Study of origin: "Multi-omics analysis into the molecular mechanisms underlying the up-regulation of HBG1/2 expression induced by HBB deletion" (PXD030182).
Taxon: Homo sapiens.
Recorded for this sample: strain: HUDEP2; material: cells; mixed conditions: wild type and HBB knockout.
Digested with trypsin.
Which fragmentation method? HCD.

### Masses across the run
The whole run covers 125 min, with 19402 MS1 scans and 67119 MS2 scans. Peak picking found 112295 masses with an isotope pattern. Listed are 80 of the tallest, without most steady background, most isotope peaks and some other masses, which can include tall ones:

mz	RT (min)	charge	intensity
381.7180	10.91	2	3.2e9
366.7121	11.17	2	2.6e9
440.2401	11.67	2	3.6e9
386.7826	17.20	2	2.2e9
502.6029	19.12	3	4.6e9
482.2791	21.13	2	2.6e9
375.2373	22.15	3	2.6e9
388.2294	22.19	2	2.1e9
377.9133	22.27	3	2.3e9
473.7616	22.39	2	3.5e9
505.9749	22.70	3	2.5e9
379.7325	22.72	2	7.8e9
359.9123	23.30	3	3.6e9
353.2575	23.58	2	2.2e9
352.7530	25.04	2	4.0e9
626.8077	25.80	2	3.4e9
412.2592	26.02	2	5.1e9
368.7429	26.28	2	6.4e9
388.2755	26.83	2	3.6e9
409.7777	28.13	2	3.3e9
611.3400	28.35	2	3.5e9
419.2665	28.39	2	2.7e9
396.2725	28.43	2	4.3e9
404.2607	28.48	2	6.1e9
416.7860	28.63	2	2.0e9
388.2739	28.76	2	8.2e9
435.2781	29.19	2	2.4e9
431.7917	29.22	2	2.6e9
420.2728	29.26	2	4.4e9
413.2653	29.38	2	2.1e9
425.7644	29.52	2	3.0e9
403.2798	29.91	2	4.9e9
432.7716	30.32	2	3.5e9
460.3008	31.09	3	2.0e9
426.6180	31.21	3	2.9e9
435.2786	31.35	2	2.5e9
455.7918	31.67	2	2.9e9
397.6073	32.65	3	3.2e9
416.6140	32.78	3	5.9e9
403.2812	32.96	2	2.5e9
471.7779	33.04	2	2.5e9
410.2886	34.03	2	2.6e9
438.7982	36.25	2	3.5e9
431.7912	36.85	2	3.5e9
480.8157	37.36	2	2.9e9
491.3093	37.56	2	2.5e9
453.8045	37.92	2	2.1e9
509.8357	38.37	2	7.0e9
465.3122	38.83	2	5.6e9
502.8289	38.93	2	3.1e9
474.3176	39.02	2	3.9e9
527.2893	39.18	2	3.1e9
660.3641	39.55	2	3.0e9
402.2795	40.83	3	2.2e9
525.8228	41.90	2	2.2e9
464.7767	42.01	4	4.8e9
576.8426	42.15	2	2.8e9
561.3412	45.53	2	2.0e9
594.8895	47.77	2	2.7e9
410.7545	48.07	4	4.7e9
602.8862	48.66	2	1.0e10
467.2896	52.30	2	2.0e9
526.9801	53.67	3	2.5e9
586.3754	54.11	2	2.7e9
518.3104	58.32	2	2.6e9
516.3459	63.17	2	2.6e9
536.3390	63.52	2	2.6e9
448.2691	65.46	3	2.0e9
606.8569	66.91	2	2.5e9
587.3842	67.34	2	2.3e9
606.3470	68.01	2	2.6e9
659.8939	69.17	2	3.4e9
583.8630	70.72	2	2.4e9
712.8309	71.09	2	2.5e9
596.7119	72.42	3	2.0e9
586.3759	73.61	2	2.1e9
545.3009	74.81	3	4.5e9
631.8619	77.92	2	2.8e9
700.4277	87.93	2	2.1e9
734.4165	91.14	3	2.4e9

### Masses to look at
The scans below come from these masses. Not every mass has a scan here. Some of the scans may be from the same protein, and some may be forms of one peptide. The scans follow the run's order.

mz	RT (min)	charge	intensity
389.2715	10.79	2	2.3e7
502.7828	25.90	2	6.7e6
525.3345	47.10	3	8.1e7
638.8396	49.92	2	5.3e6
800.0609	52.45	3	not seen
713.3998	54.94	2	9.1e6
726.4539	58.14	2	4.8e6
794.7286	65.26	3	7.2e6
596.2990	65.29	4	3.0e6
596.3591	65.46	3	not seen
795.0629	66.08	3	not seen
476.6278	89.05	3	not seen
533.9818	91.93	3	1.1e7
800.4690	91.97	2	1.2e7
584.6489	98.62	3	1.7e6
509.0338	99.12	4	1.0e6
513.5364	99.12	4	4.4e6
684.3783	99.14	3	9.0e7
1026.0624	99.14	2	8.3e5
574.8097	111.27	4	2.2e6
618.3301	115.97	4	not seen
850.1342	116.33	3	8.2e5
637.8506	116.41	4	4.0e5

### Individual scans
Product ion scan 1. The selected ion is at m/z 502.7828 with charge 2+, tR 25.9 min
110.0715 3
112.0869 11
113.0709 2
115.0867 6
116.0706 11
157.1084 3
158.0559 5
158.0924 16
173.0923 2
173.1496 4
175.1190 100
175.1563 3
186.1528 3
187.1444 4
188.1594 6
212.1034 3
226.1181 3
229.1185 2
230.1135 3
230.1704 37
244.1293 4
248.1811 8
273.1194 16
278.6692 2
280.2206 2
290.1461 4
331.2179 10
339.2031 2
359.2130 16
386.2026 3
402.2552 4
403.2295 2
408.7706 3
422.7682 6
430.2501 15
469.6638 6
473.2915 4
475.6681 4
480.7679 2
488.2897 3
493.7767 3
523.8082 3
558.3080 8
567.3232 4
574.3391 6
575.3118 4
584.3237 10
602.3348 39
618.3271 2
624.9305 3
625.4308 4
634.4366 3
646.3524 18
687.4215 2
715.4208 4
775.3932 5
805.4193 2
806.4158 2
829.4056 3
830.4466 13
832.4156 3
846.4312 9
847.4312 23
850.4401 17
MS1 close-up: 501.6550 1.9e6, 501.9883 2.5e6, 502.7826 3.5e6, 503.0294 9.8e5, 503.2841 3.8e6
Plausible peptides:
* [+229.1629]-EAATIDR [good]
Protein: HEAT repeat-containing protein 1 (HEATR1, Q9H583) (or a close relative)
Ions assigned: 112.0869 = R-NH3 immonium, 157.1084 = y1-H2O, 158.0924 = y1-NH3, 173.0923 = internal-AT, 175.1190 = y1, 229.1185 = internal-ID, 230.1704 = intact tag, 244.1293 = y4-NH3^2, 273.1194 = y2-NH3, 290.1461 = y2, 331.2179 = a1, 359.2130 = b1, 386.2026 = y3-NH3, 402.2552 = a2, 403.2295 = y3, 430.2501 = b2, 473.2915 = a3, 493.7767 = precursor-H2O^2, 574.3391 = a4, 575.3118 = y5, 584.3237 = b4-H2O, 602.3348 = b4, 646.3524 = y6, 687.4215 = a5, 715.4208 = b5, 830.4466 = b6

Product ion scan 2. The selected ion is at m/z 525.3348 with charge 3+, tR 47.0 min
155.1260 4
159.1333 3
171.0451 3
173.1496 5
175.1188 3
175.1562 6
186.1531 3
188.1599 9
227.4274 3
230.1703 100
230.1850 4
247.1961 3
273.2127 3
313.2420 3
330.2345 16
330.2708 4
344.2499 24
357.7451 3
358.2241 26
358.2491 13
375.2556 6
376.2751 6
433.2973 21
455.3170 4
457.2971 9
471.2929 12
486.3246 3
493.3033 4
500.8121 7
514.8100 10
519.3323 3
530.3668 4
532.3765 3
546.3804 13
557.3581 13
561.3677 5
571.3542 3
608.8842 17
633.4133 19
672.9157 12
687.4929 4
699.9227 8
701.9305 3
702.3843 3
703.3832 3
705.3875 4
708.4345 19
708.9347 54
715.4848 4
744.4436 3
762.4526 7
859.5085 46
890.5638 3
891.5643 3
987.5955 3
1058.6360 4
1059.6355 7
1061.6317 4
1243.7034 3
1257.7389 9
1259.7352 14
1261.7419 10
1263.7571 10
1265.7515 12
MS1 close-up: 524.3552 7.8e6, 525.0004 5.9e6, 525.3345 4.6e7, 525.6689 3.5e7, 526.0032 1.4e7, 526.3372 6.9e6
Plausible peptides:
* [+229.1629]-QK[+229.1629]PESLGK[+229.1629] [firm]
Protein: HEAT repeat-containing protein 1 (HEATR1, Q9H583)
Ions assigned: 230.1703 = intact tag, 330.2345 = a1, 358.2241 = b1, 358.2491 = b2^2, 376.2751 = y1, 433.2973 = y2, 471.2929 = b4^2, 514.8100 = b5^2, 519.3323 = precursor-H2O^3, 546.3804 = y3, 571.3542 = b6^2, 608.8842 = y7^2, 633.4133 = y4, 687.4929 = a2, 715.4848 = b2, 744.4436 = y5-H2O, 762.4526 = y5, 859.5085 = y6

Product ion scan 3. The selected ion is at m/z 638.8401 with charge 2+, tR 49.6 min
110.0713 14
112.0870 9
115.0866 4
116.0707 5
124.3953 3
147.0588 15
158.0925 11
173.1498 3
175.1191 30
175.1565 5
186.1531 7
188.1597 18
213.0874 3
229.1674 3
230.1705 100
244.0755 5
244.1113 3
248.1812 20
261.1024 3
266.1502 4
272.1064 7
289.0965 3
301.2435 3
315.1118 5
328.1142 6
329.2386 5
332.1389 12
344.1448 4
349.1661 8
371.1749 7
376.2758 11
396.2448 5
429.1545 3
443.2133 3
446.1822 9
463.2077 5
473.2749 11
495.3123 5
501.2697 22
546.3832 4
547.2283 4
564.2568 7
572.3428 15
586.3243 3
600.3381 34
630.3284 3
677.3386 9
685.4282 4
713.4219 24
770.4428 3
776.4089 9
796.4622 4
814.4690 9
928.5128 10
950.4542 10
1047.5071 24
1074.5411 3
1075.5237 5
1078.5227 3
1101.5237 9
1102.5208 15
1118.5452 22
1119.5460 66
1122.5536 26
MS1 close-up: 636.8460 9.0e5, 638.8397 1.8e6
Plausible peptides:
* [+229.1629]-PC[+71.0371]VLTNC[+71.0371]R [good]
Protein: 4-trimethylaminobutyraldehyde dehydrogenase (ALDH9A1, P49189)
Ions assigned: 112.0870 = R-NH3 immonium, 158.0925 = y1-NH3, 175.1191 = y1, 230.1705 = intact tag, 332.1389 = y2-NH3, 349.1661 = y2, 446.1822 = y3-NH3, 463.2077 = y3, 473.2749 = a2, 501.2697 = b2, 547.2283 = y4-NH3, 564.2568 = y4, 572.3428 = a3, 600.3381 = b3, 630.3284 = precursor-NH3^2, 677.3386 = y5, 685.4282 = a4, 713.4219 = b4, 776.4089 = y6, 796.4622 = b5-H2O, 814.4690 = b5, 928.5128 = b6, 950.4542 = y7

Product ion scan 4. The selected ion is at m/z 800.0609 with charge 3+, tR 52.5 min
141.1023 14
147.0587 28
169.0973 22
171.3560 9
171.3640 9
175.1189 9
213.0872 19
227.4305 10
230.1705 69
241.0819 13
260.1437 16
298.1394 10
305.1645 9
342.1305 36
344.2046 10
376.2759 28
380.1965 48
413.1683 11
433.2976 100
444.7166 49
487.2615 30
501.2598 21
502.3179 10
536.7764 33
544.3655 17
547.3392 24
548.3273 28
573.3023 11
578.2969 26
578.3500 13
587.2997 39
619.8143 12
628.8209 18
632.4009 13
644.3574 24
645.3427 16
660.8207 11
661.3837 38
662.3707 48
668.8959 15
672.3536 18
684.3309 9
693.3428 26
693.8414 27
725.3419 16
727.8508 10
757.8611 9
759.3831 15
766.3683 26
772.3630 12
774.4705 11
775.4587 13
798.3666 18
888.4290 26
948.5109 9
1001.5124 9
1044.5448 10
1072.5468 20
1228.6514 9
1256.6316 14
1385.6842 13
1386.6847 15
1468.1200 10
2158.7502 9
Plausible peptides:
* [+229.1629]-EREDEIATM[+15.9949]EC[+71.0371]INN[+0.9840]GK[+229.1629] [good]
Protein: 4-trimethylaminobutyraldehyde dehydrogenase (ALDH9A1, P49189)
Ions assigned: 230.1705 = intact tag, 376.2759 = y1, 380.1965 = b4^2, 433.2976 = y2, 444.7166 = b5^2, 501.2598 = b6^2, 536.7764 = b7^2, 548.3273 = y3, 578.2969 = b8-H2O^2, 587.2997 = b8^2, 644.3574 = b3, 645.3427 = y4-NH3, 660.8207 = b9^2, 662.3707 = y4, 725.3419 = b10^2, 759.3831 = b4, 775.4587 = y5, 888.4290 = b5, 1001.5124 = b6, 1072.5468 = b7, 1256.6316 = b9-CH4SO, 1385.6842 = b10-CH4SO, 1386.6847 = b10-CH4SO+i

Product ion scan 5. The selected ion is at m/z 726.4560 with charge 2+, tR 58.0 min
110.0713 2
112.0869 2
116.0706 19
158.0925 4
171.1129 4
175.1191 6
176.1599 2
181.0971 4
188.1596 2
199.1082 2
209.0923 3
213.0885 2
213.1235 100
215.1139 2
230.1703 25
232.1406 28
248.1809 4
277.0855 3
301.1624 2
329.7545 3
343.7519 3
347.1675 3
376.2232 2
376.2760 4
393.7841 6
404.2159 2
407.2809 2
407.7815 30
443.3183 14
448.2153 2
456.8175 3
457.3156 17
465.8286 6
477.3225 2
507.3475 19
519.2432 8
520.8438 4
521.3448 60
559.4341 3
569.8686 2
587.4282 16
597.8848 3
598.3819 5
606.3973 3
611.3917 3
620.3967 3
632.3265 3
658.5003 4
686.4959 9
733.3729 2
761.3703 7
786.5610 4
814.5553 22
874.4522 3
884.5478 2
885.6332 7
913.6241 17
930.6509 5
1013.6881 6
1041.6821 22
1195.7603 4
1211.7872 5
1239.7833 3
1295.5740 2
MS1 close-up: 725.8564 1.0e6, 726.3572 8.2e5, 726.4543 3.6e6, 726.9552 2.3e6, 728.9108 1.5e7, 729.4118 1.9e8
Plausible peptides:
* [+229.1629]-K[+229.1629]VQVQPTPP [firm]
Protein: Small integral membrane protein 5 (SMIM5, Q71RC9)
Ions assigned: 116.0706 = y1, 171.1129 = internal-PT-CO, 181.0971 = internal-PT-H2O, 199.1082 = internal-PT, 213.1235 = y2, 230.1703 = intact tag, 457.3156 = b4^2, 521.3448 = b5^2, 559.4341 = a1, 569.8686 = b6^2, 587.4282 = b1, 611.3917 = b7-H2O^2, 620.3967 = b7^2, 658.5003 = a2, 686.4959 = b2, 786.5610 = a3, 814.5553 = b3, 885.6332 = a4, 913.6241 = b4, 1013.6881 = a5, 1041.6821 = b5, 1211.7872 = a7, 1239.7833 = b7

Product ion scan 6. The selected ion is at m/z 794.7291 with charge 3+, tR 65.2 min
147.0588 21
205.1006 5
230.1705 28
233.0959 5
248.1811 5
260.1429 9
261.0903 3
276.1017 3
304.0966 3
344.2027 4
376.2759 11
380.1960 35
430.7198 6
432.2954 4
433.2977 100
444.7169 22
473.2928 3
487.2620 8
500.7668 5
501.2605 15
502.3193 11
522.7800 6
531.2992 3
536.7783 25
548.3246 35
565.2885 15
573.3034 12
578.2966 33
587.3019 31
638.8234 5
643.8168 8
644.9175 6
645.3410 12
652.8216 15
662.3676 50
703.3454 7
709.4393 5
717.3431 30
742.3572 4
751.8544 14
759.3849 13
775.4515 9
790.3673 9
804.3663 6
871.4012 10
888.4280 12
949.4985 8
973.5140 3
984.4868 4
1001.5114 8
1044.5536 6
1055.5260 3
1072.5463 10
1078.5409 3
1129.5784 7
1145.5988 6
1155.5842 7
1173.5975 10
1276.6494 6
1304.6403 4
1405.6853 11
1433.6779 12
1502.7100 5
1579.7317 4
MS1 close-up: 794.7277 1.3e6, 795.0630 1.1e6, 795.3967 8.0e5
Relative to scan 4, the neutral mass is about 16.00 Da lighter. Shared peaks include scan 4's b7, b7^2, b8^2, y1, y2, y3, y4 and y5. Shifted by that mass, divided by the ion's charge: scan 4's b9^2 to 652.8216, b10^2 to 717.3431.
Plausible peptides:
* [+229.1629]-EREDEIATMEC[+71.0371]INN[+0.9840]GK[+229.1629] [good]
Protein: 4-trimethylaminobutyraldehyde dehydrogenase (ALDH9A1, P49189)
Ions assigned: 205.1006 = internal-TM-CO, 230.1705 = intact tag, 233.0959 = internal-TM, 261.0903 = internal-ME, 276.1017 = internal-EC[+71.0371]-CO, 304.0966 = internal-EC[+71.0371], 376.2759 = y1, 380.1960 = b4^2, 433.2977 = y2, 444.7169 = b5^2, 501.2605 = b6^2, 531.2992 = y3-NH3, 536.7783 = b7^2, 548.3246 = y3, 578.2966 = b8-H2O^2, 587.3019 = b8^2, 643.8168 = b9-H2O^2, 645.3410 = y4-NH3, 652.8216 = b9^2, 662.3676 = y4, 717.3431 = b10^2, 742.3572 = b4-NH3, 759.3849 = b4, 775.4515 = y5, 804.3663 = b11^2, 871.4012 = b5-NH3, 888.4280 = b5, 949.4985 = y6, 973.5140 = a6, 984.4868 = b6-NH3, 1001.5114 = b6, 1044.5536 = a7, 1055.5260 = b7-NH3, 1072.5463 = b7, 1078.5409 = y7, 1145.5988 = a8, 1155.5842 = b8-H2O, 1173.5975 = b8, 1276.6494 = a9, 1304.6403 = b9, 1405.6853 = a10, 1433.6779 = b10

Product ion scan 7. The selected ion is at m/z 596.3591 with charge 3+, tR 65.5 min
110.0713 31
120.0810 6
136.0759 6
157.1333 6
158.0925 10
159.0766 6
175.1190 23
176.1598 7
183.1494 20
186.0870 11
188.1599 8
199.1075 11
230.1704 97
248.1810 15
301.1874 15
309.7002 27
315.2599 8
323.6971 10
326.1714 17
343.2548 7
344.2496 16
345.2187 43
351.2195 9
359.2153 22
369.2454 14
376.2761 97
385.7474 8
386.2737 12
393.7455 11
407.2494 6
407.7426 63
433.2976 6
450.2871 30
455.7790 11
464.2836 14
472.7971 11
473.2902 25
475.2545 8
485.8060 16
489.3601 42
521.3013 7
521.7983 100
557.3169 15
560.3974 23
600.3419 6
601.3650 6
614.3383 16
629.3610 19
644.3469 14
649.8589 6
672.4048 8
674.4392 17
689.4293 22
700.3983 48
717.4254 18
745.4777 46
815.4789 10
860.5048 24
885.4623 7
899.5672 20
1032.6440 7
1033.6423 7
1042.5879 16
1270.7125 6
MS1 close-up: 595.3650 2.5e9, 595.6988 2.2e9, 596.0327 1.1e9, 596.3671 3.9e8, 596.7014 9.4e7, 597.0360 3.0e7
Plausible peptides:
* [+229.1629]-RPYAPIN[+0.9840]ANAIK[+229.1629] [firm]
Protein: Metastasis-associated protein MTA2 (MTA2, O94776)
Ions assigned: 136.0759 = Y immonium, 158.0925 = internal-AN-CO, 186.0870 = internal-AN, 230.1704 = intact tag, 323.6971 = b3^2, 326.1714 = internal-PIN[+0.9840], 359.2153 = b4^2, 376.2761 = y1, 386.2737 = b1, 407.7426 = b5^2, 464.2836 = b6^2, 489.3601 = y2, 521.7983 = b7^2, 557.3169 = b8^2, 560.3974 = y3, 614.3383 = b9^2, 629.3610 = b3-NH3, 649.8589 = b10^2, 674.4392 = y4, 689.4293 = a4, 700.3983 = b4-NH3, 717.4254 = b4, 745.4777 = y5, 860.5048 = y6, 1042.5879 = b7

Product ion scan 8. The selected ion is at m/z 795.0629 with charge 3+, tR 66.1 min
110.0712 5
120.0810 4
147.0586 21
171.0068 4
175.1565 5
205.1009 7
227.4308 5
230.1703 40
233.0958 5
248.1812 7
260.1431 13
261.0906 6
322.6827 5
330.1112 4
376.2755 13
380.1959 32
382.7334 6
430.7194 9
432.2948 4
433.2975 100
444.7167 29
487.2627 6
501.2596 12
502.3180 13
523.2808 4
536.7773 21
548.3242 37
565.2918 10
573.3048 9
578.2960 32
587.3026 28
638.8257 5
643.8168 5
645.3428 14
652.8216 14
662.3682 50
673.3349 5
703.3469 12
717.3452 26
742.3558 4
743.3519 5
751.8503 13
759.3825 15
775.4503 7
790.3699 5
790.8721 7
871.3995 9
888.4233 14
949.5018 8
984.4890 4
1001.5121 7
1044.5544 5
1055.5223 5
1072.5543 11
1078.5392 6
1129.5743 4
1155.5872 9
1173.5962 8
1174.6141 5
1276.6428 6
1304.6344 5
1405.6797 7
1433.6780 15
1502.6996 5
Plausible peptides:
* [+229.1629]-EREDEIATMEC[+71.0371]INN[+0.9840]GK[+229.1629] isolated at M+1 [good]
Protein: 4-trimethylaminobutyraldehyde dehydrogenase (ALDH9A1, P49189)
Ions assigned: 205.1009 = internal-TM-CO, 230.1703 = intact tag, 233.0958 = internal-TM, 261.0906 = internal-ME, 322.6827 = b3^2, 376.2755 = y1, 380.1959 = b4^2, 433.2975 = y2, 444.7167 = b5^2, 501.2596 = b6^2, 536.7773 = b7^2, 548.3242 = y3, 578.2960 = b8-H2O^2, 587.3026 = b8^2, 643.8168 = b9-H2O^2, 645.3428 = y4-NH3, 652.8216 = b9^2, 662.3682 = y4, 717.3452 = b10^2, 742.3558 = b4-NH3, 759.3825 = b4, 775.4503 = y5, 871.3995 = b5-NH3, 888.4233 = b5, 949.5018 = y6, 984.4890 = b6-NH3, 1001.5121 = b6, 1044.5544 = a7, 1055.5223 = b7-NH3, 1072.5543 = b7, 1078.5392 = y7, 1155.5872 = b8-H2O, 1173.5962 = b8, 1276.6428 = a9, 1304.6344 = b9, 1405.6797 = a10, 1433.6780 = b10

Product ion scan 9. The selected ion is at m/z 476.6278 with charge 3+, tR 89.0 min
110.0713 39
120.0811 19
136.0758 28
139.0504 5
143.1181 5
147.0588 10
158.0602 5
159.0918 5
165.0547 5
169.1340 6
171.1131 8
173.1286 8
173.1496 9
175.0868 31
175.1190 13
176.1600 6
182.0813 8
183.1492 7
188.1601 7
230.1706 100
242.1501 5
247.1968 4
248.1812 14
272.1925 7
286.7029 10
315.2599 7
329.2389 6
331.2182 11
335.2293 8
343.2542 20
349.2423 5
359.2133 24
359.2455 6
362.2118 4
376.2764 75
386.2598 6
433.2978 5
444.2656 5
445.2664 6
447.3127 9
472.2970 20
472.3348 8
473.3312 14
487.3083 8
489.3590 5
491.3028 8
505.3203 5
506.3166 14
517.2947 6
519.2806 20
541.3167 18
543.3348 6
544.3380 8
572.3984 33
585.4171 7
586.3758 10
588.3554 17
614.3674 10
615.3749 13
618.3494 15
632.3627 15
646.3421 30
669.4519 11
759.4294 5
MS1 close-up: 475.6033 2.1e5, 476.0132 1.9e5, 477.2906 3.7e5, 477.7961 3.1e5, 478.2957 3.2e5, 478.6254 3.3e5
Plausible peptides:
* [+229.1629]-ELC[+71.0371]LPPVK[+229.1629] [good]
Protein: Iron-sulfur cluster assembly enzyme ISCU (ISCU, Q9H1K1)
Ions assigned: 230.1706 = intact tag, 286.7029 = y3^2, 331.2182 = a1, 335.2293 = y4^2, 359.2133 = b1, 376.2764 = y1, 472.2970 = b2, 572.3984 = y3, 618.3494 = a3, 646.3421 = b3, 669.4519 = y4, 759.4294 = b4

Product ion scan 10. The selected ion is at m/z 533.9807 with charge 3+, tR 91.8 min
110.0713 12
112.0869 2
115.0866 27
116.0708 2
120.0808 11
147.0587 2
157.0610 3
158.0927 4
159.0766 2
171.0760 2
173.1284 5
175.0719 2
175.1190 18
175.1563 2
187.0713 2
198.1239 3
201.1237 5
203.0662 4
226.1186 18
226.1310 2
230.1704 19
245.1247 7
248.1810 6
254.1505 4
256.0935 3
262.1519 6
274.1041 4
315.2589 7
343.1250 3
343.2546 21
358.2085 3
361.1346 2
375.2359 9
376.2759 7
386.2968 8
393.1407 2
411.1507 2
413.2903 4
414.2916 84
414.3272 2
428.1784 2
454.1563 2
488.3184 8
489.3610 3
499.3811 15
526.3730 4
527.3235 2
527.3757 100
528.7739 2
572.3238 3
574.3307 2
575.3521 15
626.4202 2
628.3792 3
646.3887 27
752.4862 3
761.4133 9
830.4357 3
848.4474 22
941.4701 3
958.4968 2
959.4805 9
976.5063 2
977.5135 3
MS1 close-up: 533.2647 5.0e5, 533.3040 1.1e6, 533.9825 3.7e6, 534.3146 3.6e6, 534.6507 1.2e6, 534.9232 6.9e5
Plausible peptides:
* [+229.1629]-LALPQSDASLLSR [firm]
Protein: HEAT repeat-containing protein 1 (HEATR1, Q9H583)
Ions assigned: 112.0869 = R-NH3 immonium, 158.0927 = y1-NH3, 159.0766 = internal-AS, 173.1284 = internal-SL-CO, 175.0719 = internal-SD-CO, 175.1190 = y1, 187.0713 = internal-DA, 198.1239 = internal-PQ-CO, 201.1237 = internal-SL, 203.0662 = internal-SD, 226.1186 = internal-PQ, 230.1704 = intact tag, 245.1247 = y2-NH3, 256.0935 = internal-SDA-H2O, 262.1519 = y2, 274.1041 = internal-SDA, 315.2589 = a1, 343.2546 = b1, 358.2085 = y3-NH3, 361.1346 = internal-SDAS, 375.2359 = y3, 386.2968 = a2, 414.2916 = b2, 428.1784 = internal-PQSD, 488.3184 = y4, 499.3811 = a3, 527.3757 = b3, 528.7739 = y10-NH3^2, 575.3521 = y5, 628.3792 = y6-H2O, 646.3887 = y6, 752.4862 = b5, 761.4133 = y7, 830.4357 = y8-H2O, 848.4474 = y8, 958.4968 = y9-H2O, 959.4805 = y9-NH3, 976.5063 = y9

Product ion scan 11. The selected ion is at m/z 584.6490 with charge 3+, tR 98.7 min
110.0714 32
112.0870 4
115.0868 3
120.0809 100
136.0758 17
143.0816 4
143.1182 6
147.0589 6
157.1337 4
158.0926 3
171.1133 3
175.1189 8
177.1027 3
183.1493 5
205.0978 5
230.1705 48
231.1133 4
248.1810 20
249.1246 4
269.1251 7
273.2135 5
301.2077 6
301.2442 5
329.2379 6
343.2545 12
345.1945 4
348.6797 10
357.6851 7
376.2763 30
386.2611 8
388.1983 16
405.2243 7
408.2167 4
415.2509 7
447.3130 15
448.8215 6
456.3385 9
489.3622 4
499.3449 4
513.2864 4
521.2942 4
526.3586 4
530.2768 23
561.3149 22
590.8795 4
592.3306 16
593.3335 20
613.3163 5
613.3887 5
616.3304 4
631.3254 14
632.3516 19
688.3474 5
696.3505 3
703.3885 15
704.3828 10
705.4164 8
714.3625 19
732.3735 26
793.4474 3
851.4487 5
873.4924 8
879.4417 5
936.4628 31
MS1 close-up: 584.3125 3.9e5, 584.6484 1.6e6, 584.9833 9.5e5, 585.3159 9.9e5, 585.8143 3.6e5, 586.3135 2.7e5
Plausible peptides:
* [+229.1629]-ANDTTFGLAAGVFT[-18.0106]R [good]
Protein: 4-trimethylaminobutyraldehyde dehydrogenase (ALDH9A1, P49189)
Ions assigned: 112.0870 = R-NH3 immonium, 115.0868 = internal-AA-CO, 120.0809 = F immonium, 143.0816 = internal-AA, 143.1182 = internal-GL-CO, 158.0926 = y1-NH3, 171.1133 = internal-GL, 175.1189 = y1, 177.1027 = internal-FG-CO, 205.0978 = internal-FG, 230.1705 = intact tag, 231.1133 = internal-FT[-18.0106], 249.1246 = internal-TF, 273.2135 = a1, 301.2077 = b1, 388.1983 = y3-NH3, 405.2243 = y3, 415.2509 = b2, 530.2768 = b3, 561.3149 = y5, 613.3163 = b4-H2O, 631.3254 = b4, 632.3516 = y6, 703.3885 = y7, 704.3828 = a5, 714.3625 = b5-H2O, 732.3735 = b5, 851.4487 = a6, 873.4924 = y9, 879.4417 = b6, 936.4628 = b7

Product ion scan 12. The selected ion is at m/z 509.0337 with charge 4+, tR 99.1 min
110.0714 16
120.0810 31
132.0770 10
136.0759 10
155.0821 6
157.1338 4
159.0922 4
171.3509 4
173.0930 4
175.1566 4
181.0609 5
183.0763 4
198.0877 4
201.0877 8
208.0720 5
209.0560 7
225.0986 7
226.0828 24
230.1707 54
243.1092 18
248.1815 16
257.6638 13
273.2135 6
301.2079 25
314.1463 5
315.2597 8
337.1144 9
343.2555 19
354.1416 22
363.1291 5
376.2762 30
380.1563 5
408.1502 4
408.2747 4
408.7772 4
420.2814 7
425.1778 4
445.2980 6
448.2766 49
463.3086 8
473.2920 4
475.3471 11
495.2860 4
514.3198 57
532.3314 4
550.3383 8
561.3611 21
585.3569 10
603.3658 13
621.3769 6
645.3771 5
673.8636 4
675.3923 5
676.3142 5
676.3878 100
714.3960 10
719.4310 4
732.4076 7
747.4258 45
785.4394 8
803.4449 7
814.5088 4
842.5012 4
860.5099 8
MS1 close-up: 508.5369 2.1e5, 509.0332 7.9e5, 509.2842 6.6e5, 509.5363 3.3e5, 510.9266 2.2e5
Plausible peptides: no confident match

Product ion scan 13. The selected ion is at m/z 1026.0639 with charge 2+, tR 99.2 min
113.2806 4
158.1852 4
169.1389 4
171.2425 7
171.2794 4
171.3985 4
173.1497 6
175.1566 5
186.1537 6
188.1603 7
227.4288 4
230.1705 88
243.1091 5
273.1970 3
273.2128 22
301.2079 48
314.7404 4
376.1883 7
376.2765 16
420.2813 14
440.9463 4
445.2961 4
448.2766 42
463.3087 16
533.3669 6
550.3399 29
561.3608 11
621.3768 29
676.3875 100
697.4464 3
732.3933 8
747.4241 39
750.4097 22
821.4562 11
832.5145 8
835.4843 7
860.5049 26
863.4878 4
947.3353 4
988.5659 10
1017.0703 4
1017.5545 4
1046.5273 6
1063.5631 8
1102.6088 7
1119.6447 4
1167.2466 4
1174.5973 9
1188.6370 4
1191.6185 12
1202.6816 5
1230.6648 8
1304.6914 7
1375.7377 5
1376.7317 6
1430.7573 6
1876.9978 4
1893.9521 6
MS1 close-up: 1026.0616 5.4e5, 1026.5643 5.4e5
Plausible peptides:
* [+229.1629]-AFLDALQNQAEASSK[+229.1629] [firm]
Protein: Heat shock protein 75 kDa, mitochondrial (TRAP1, Q12931)
Ions assigned: 230.1705 = intact tag, 243.1091 = internal-QN, 273.2128 = a1, 301.2079 = b1, 376.1883 = internal-FLD, 376.2765 = y1, 420.2813 = a2, 445.2961 = y2-H2O, 448.2766 = b2, 463.3087 = y2, 533.3669 = a3, 550.3399 = y3, 561.3608 = b3, 621.3768 = y4, 676.3875 = b4, 747.4241 = b5, 821.4562 = y6, 832.5145 = a6, 860.5049 = b6, 988.5659 = b7, 1017.5545 = precursor-NH3^2, 1046.5273 = y8-NH3, 1063.5631 = y8, 1102.6088 = b8, 1174.5973 = y9-NH3, 1191.6185 = y9, 1230.6648 = b9, 1304.6914 = y10, 1375.7377 = y11, 1376.7317 = y11+i, 1430.7573 = b11

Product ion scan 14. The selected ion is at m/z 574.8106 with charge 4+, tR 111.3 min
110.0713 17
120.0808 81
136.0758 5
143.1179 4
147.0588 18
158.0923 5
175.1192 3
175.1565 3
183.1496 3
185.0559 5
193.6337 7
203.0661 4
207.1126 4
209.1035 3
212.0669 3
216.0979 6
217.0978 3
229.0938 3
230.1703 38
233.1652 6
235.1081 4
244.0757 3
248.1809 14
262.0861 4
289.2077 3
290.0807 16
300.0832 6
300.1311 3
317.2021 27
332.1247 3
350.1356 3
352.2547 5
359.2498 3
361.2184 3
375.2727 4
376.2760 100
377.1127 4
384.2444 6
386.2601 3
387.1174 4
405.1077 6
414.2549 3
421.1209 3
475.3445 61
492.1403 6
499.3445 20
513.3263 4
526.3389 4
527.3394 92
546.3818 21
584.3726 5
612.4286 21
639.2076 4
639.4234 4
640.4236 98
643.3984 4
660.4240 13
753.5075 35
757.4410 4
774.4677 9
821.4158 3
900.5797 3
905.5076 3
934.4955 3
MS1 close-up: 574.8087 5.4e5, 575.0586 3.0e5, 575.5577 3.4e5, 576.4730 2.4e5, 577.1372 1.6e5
Plausible peptides:
* [+229.1629]-SPLIIFSDC[+71.0371]DMNNAVK[+229.1629] [good]
Protein: 4-trimethylaminobutyraldehyde dehydrogenase (ALDH9A1, P49189)
Ions assigned: 120.0808 = F immonium, 185.0559 = internal-SD-H2O, 203.0661 = internal-SD, 207.1126 = internal-FS-CO, 217.0978 = internal-FS-H2O, 229.0938 = internal-NN, 230.1703 = intact tag, 235.1081 = internal-FS, 262.0861 = internal-DC[+71.0371]-CO, 289.2077 = a1, 290.0807 = internal-DC[+71.0371], 300.1311 = internal-NNA, 317.2021 = b1, 332.1247 = internal-FSD-H2O, 350.1356 = internal-FSD, 359.2498 = y1-NH3, 376.2760 = y1, 377.1127 = internal-SDC[+71.0371], 386.2601 = a2, 405.1077 = internal-DC[+71.0371]D, 414.2549 = b2, 421.1209 = internal-C[+71.0371]DM, 475.3445 = y2, 492.1403 = internal-SDC[+71.0371]D, 499.3445 = a3, 527.3394 = b3, 546.3818 = y3, 612.4286 = a4, 640.4236 = b4, 643.3984 = y4-NH3, 660.4240 = y4, 753.5075 = b5, 757.4410 = y5-NH3, 774.4677 = y5, 900.5797 = b6, 905.5076 = y6

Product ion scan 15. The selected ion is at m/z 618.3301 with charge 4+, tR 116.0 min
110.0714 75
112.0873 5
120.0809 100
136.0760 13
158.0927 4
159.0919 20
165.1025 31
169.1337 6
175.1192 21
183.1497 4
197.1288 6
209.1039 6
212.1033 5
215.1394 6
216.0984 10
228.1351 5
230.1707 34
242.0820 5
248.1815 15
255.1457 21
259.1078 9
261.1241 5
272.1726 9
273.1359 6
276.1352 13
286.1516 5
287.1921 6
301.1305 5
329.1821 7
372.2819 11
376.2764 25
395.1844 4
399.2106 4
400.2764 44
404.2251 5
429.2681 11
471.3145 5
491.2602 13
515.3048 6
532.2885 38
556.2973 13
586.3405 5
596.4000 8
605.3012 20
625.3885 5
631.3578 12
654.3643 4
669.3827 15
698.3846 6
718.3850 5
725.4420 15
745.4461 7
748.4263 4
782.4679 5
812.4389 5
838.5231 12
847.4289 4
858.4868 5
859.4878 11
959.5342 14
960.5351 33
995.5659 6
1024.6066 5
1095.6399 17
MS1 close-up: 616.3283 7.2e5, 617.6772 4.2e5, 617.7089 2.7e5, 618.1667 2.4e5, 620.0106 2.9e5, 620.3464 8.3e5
Plausible peptides:
* [+229.1629]-GIPVELWAHYVEELNSTQR [firm]
Protein: HEAT repeat-containing protein 1 (HEATR1, Q9H583)
Ions assigned: 110.0714 = H immonium, 112.0873 = R-NH3 immonium, 136.0760 = Y immonium, 158.0927 = y1-NH3, 159.0919 = W immonium, 175.1192 = y1, 230.1707 = intact tag, 286.1516 = y2-NH3, 287.1921 = b1, 372.2819 = a2, 395.1844 = internal-WAH, 400.2764 = b2, 404.2251 = y3, 491.2602 = y4, 596.4000 = b4, 605.3012 = y5, 698.3846 = b10^2, 718.3850 = y6, 725.4420 = b5, 812.4389 = b12^2, 838.5231 = b6, 847.4289 = y7, 1024.6066 = b7, 1095.6399 = b8

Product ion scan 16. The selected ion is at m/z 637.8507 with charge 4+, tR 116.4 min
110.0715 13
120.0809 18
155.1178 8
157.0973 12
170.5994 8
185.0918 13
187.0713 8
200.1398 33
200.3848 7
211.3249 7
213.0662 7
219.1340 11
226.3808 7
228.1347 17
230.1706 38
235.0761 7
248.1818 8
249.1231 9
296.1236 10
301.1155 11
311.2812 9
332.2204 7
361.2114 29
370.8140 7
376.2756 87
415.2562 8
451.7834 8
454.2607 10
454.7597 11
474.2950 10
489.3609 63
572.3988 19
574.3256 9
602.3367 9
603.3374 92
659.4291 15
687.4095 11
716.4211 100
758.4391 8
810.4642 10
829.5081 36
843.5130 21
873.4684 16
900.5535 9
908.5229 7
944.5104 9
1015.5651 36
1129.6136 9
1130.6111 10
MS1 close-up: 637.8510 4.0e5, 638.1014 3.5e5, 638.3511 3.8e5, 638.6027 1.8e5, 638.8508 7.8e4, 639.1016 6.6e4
Plausible peptides:
* [+229.1629]-MIELLADNINLGDPSSM[+15.9949]LK[+229.1629] [firm]
Protein: HEAT repeat-containing protein 1 (HEATR1, Q9H583)
Ions assigned: 157.0973 = internal-PS-CO, 185.0918 = internal-PS, 187.0713 = internal-AD, 200.1398 = internal-NI-CO, 228.1347 = internal-NI, 230.1706 = intact tag, 235.0761 = internal-SM[+15.9949], 301.1155 = internal-ADN, 361.2114 = b1, 376.2756 = y1, 454.2607 = y6^2, 454.7597 = y6^2+i, 474.2950 = b2, 489.3609 = y2, 572.3988 = y3-CH4SO, 603.3374 = b3, 659.4291 = y4-CH4SO, 716.4211 = b4, 810.4642 = y5, 829.5081 = b5, 843.5130 = y6-CH4SO, 900.5535 = b6, 1015.5651 = b7, 1129.6136 = b8, 1130.6111 = b8+i

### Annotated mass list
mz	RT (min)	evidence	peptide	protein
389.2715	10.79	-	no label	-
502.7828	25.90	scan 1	[+229.1629]-EAATIDR	HEATR1 (or a close relative)
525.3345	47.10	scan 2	[+229.1629]-QK[+229.1629]PESLGK[+229.1629]	HEATR1
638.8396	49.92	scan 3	[+229.1629]-PC[+71.0371]VLTNC[+71.0371]R	ALDH9A1
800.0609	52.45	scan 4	[+229.1629]-EREDEIATM[+15.9949]EC[+71.0371]INN[+0.9840]GK[+229.1629]	ALDH9A1
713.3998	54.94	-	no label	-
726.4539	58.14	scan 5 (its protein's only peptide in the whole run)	[+229.1629]-K[+229.1629]VQVQPTPP	SMIM5 (rests on one peptide)
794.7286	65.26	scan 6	[+229.1629]-EREDEIATMEC[+71.0371]INN[+0.9840]GK[+229.1629]	ALDH9A1
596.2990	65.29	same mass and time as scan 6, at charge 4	[+229.1629]-EREDEIATMEC[+71.0371]INN[+0.9840]GK[+229.1629]	ALDH9A1
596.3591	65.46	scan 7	[+229.1629]-RPYAPIN[+0.9840]ANAIK[+229.1629]	MTA2
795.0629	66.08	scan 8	[+229.1629]-EREDEIATMEC[+71.0371]INN[+0.9840]GK[+229.1629] isolated at M+1	ALDH9A1
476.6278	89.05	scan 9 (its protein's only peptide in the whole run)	[+229.1629]-ELC[+71.0371]LPPVK[+229.1629]	ISCU (rests on one peptide)
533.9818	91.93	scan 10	[+229.1629]-LALPQSDASLLSR	HEATR1
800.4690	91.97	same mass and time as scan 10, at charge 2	[+229.1629]-LALPQSDASLLSR	HEATR1
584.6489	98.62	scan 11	[+229.1629]-ANDTTFGLAAGVFT[-18.0106]R	ALDH9A1
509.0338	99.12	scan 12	no label	-
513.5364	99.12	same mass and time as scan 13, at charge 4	[+229.1629]-AFLDALQNQAEASSK[+229.1629]	TRAP1
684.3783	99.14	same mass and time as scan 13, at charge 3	[+229.1629]-AFLDALQNQAEASSK[+229.1629]	TRAP1
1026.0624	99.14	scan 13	[+229.1629]-AFLDALQNQAEASSK[+229.1629]	TRAP1
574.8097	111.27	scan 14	[+229.1629]-SPLIIFSDC[+71.0371]DMNNAVK[+229.1629]	ALDH9A1
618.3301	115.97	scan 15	[+229.1629]-GIPVELWAHYVEELNSTQR	HEATR1
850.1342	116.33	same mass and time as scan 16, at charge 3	[+229.1629]-MIELLADNINLGDPSSM[+15.9949]LK[+229.1629]	HEATR1
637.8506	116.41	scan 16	[+229.1629]-MIELLADNINLGDPSSM[+15.9949]LK[+229.1629]	HEATR1

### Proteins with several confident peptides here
- Scans 1, 2, 10, 15 and 16: 5 peptides of HEAT repeat-containing protein 1 (HEATR1, Q9H583). These scans cover residues 11-23, 35-41, 311-318, 664-682 and 762-780 of its 2144 residues. 1 of the peptides could also come from a close relative.
- Scans 3, 4, 6, 8, 11 and 14: 4 peptides of 4-trimethylaminobutyraldehyde dehydrogenase (ALDH9A1, P49189). These scans cover residues 86-101, 259-274, 375-382 and 412-426 of its 494 residues.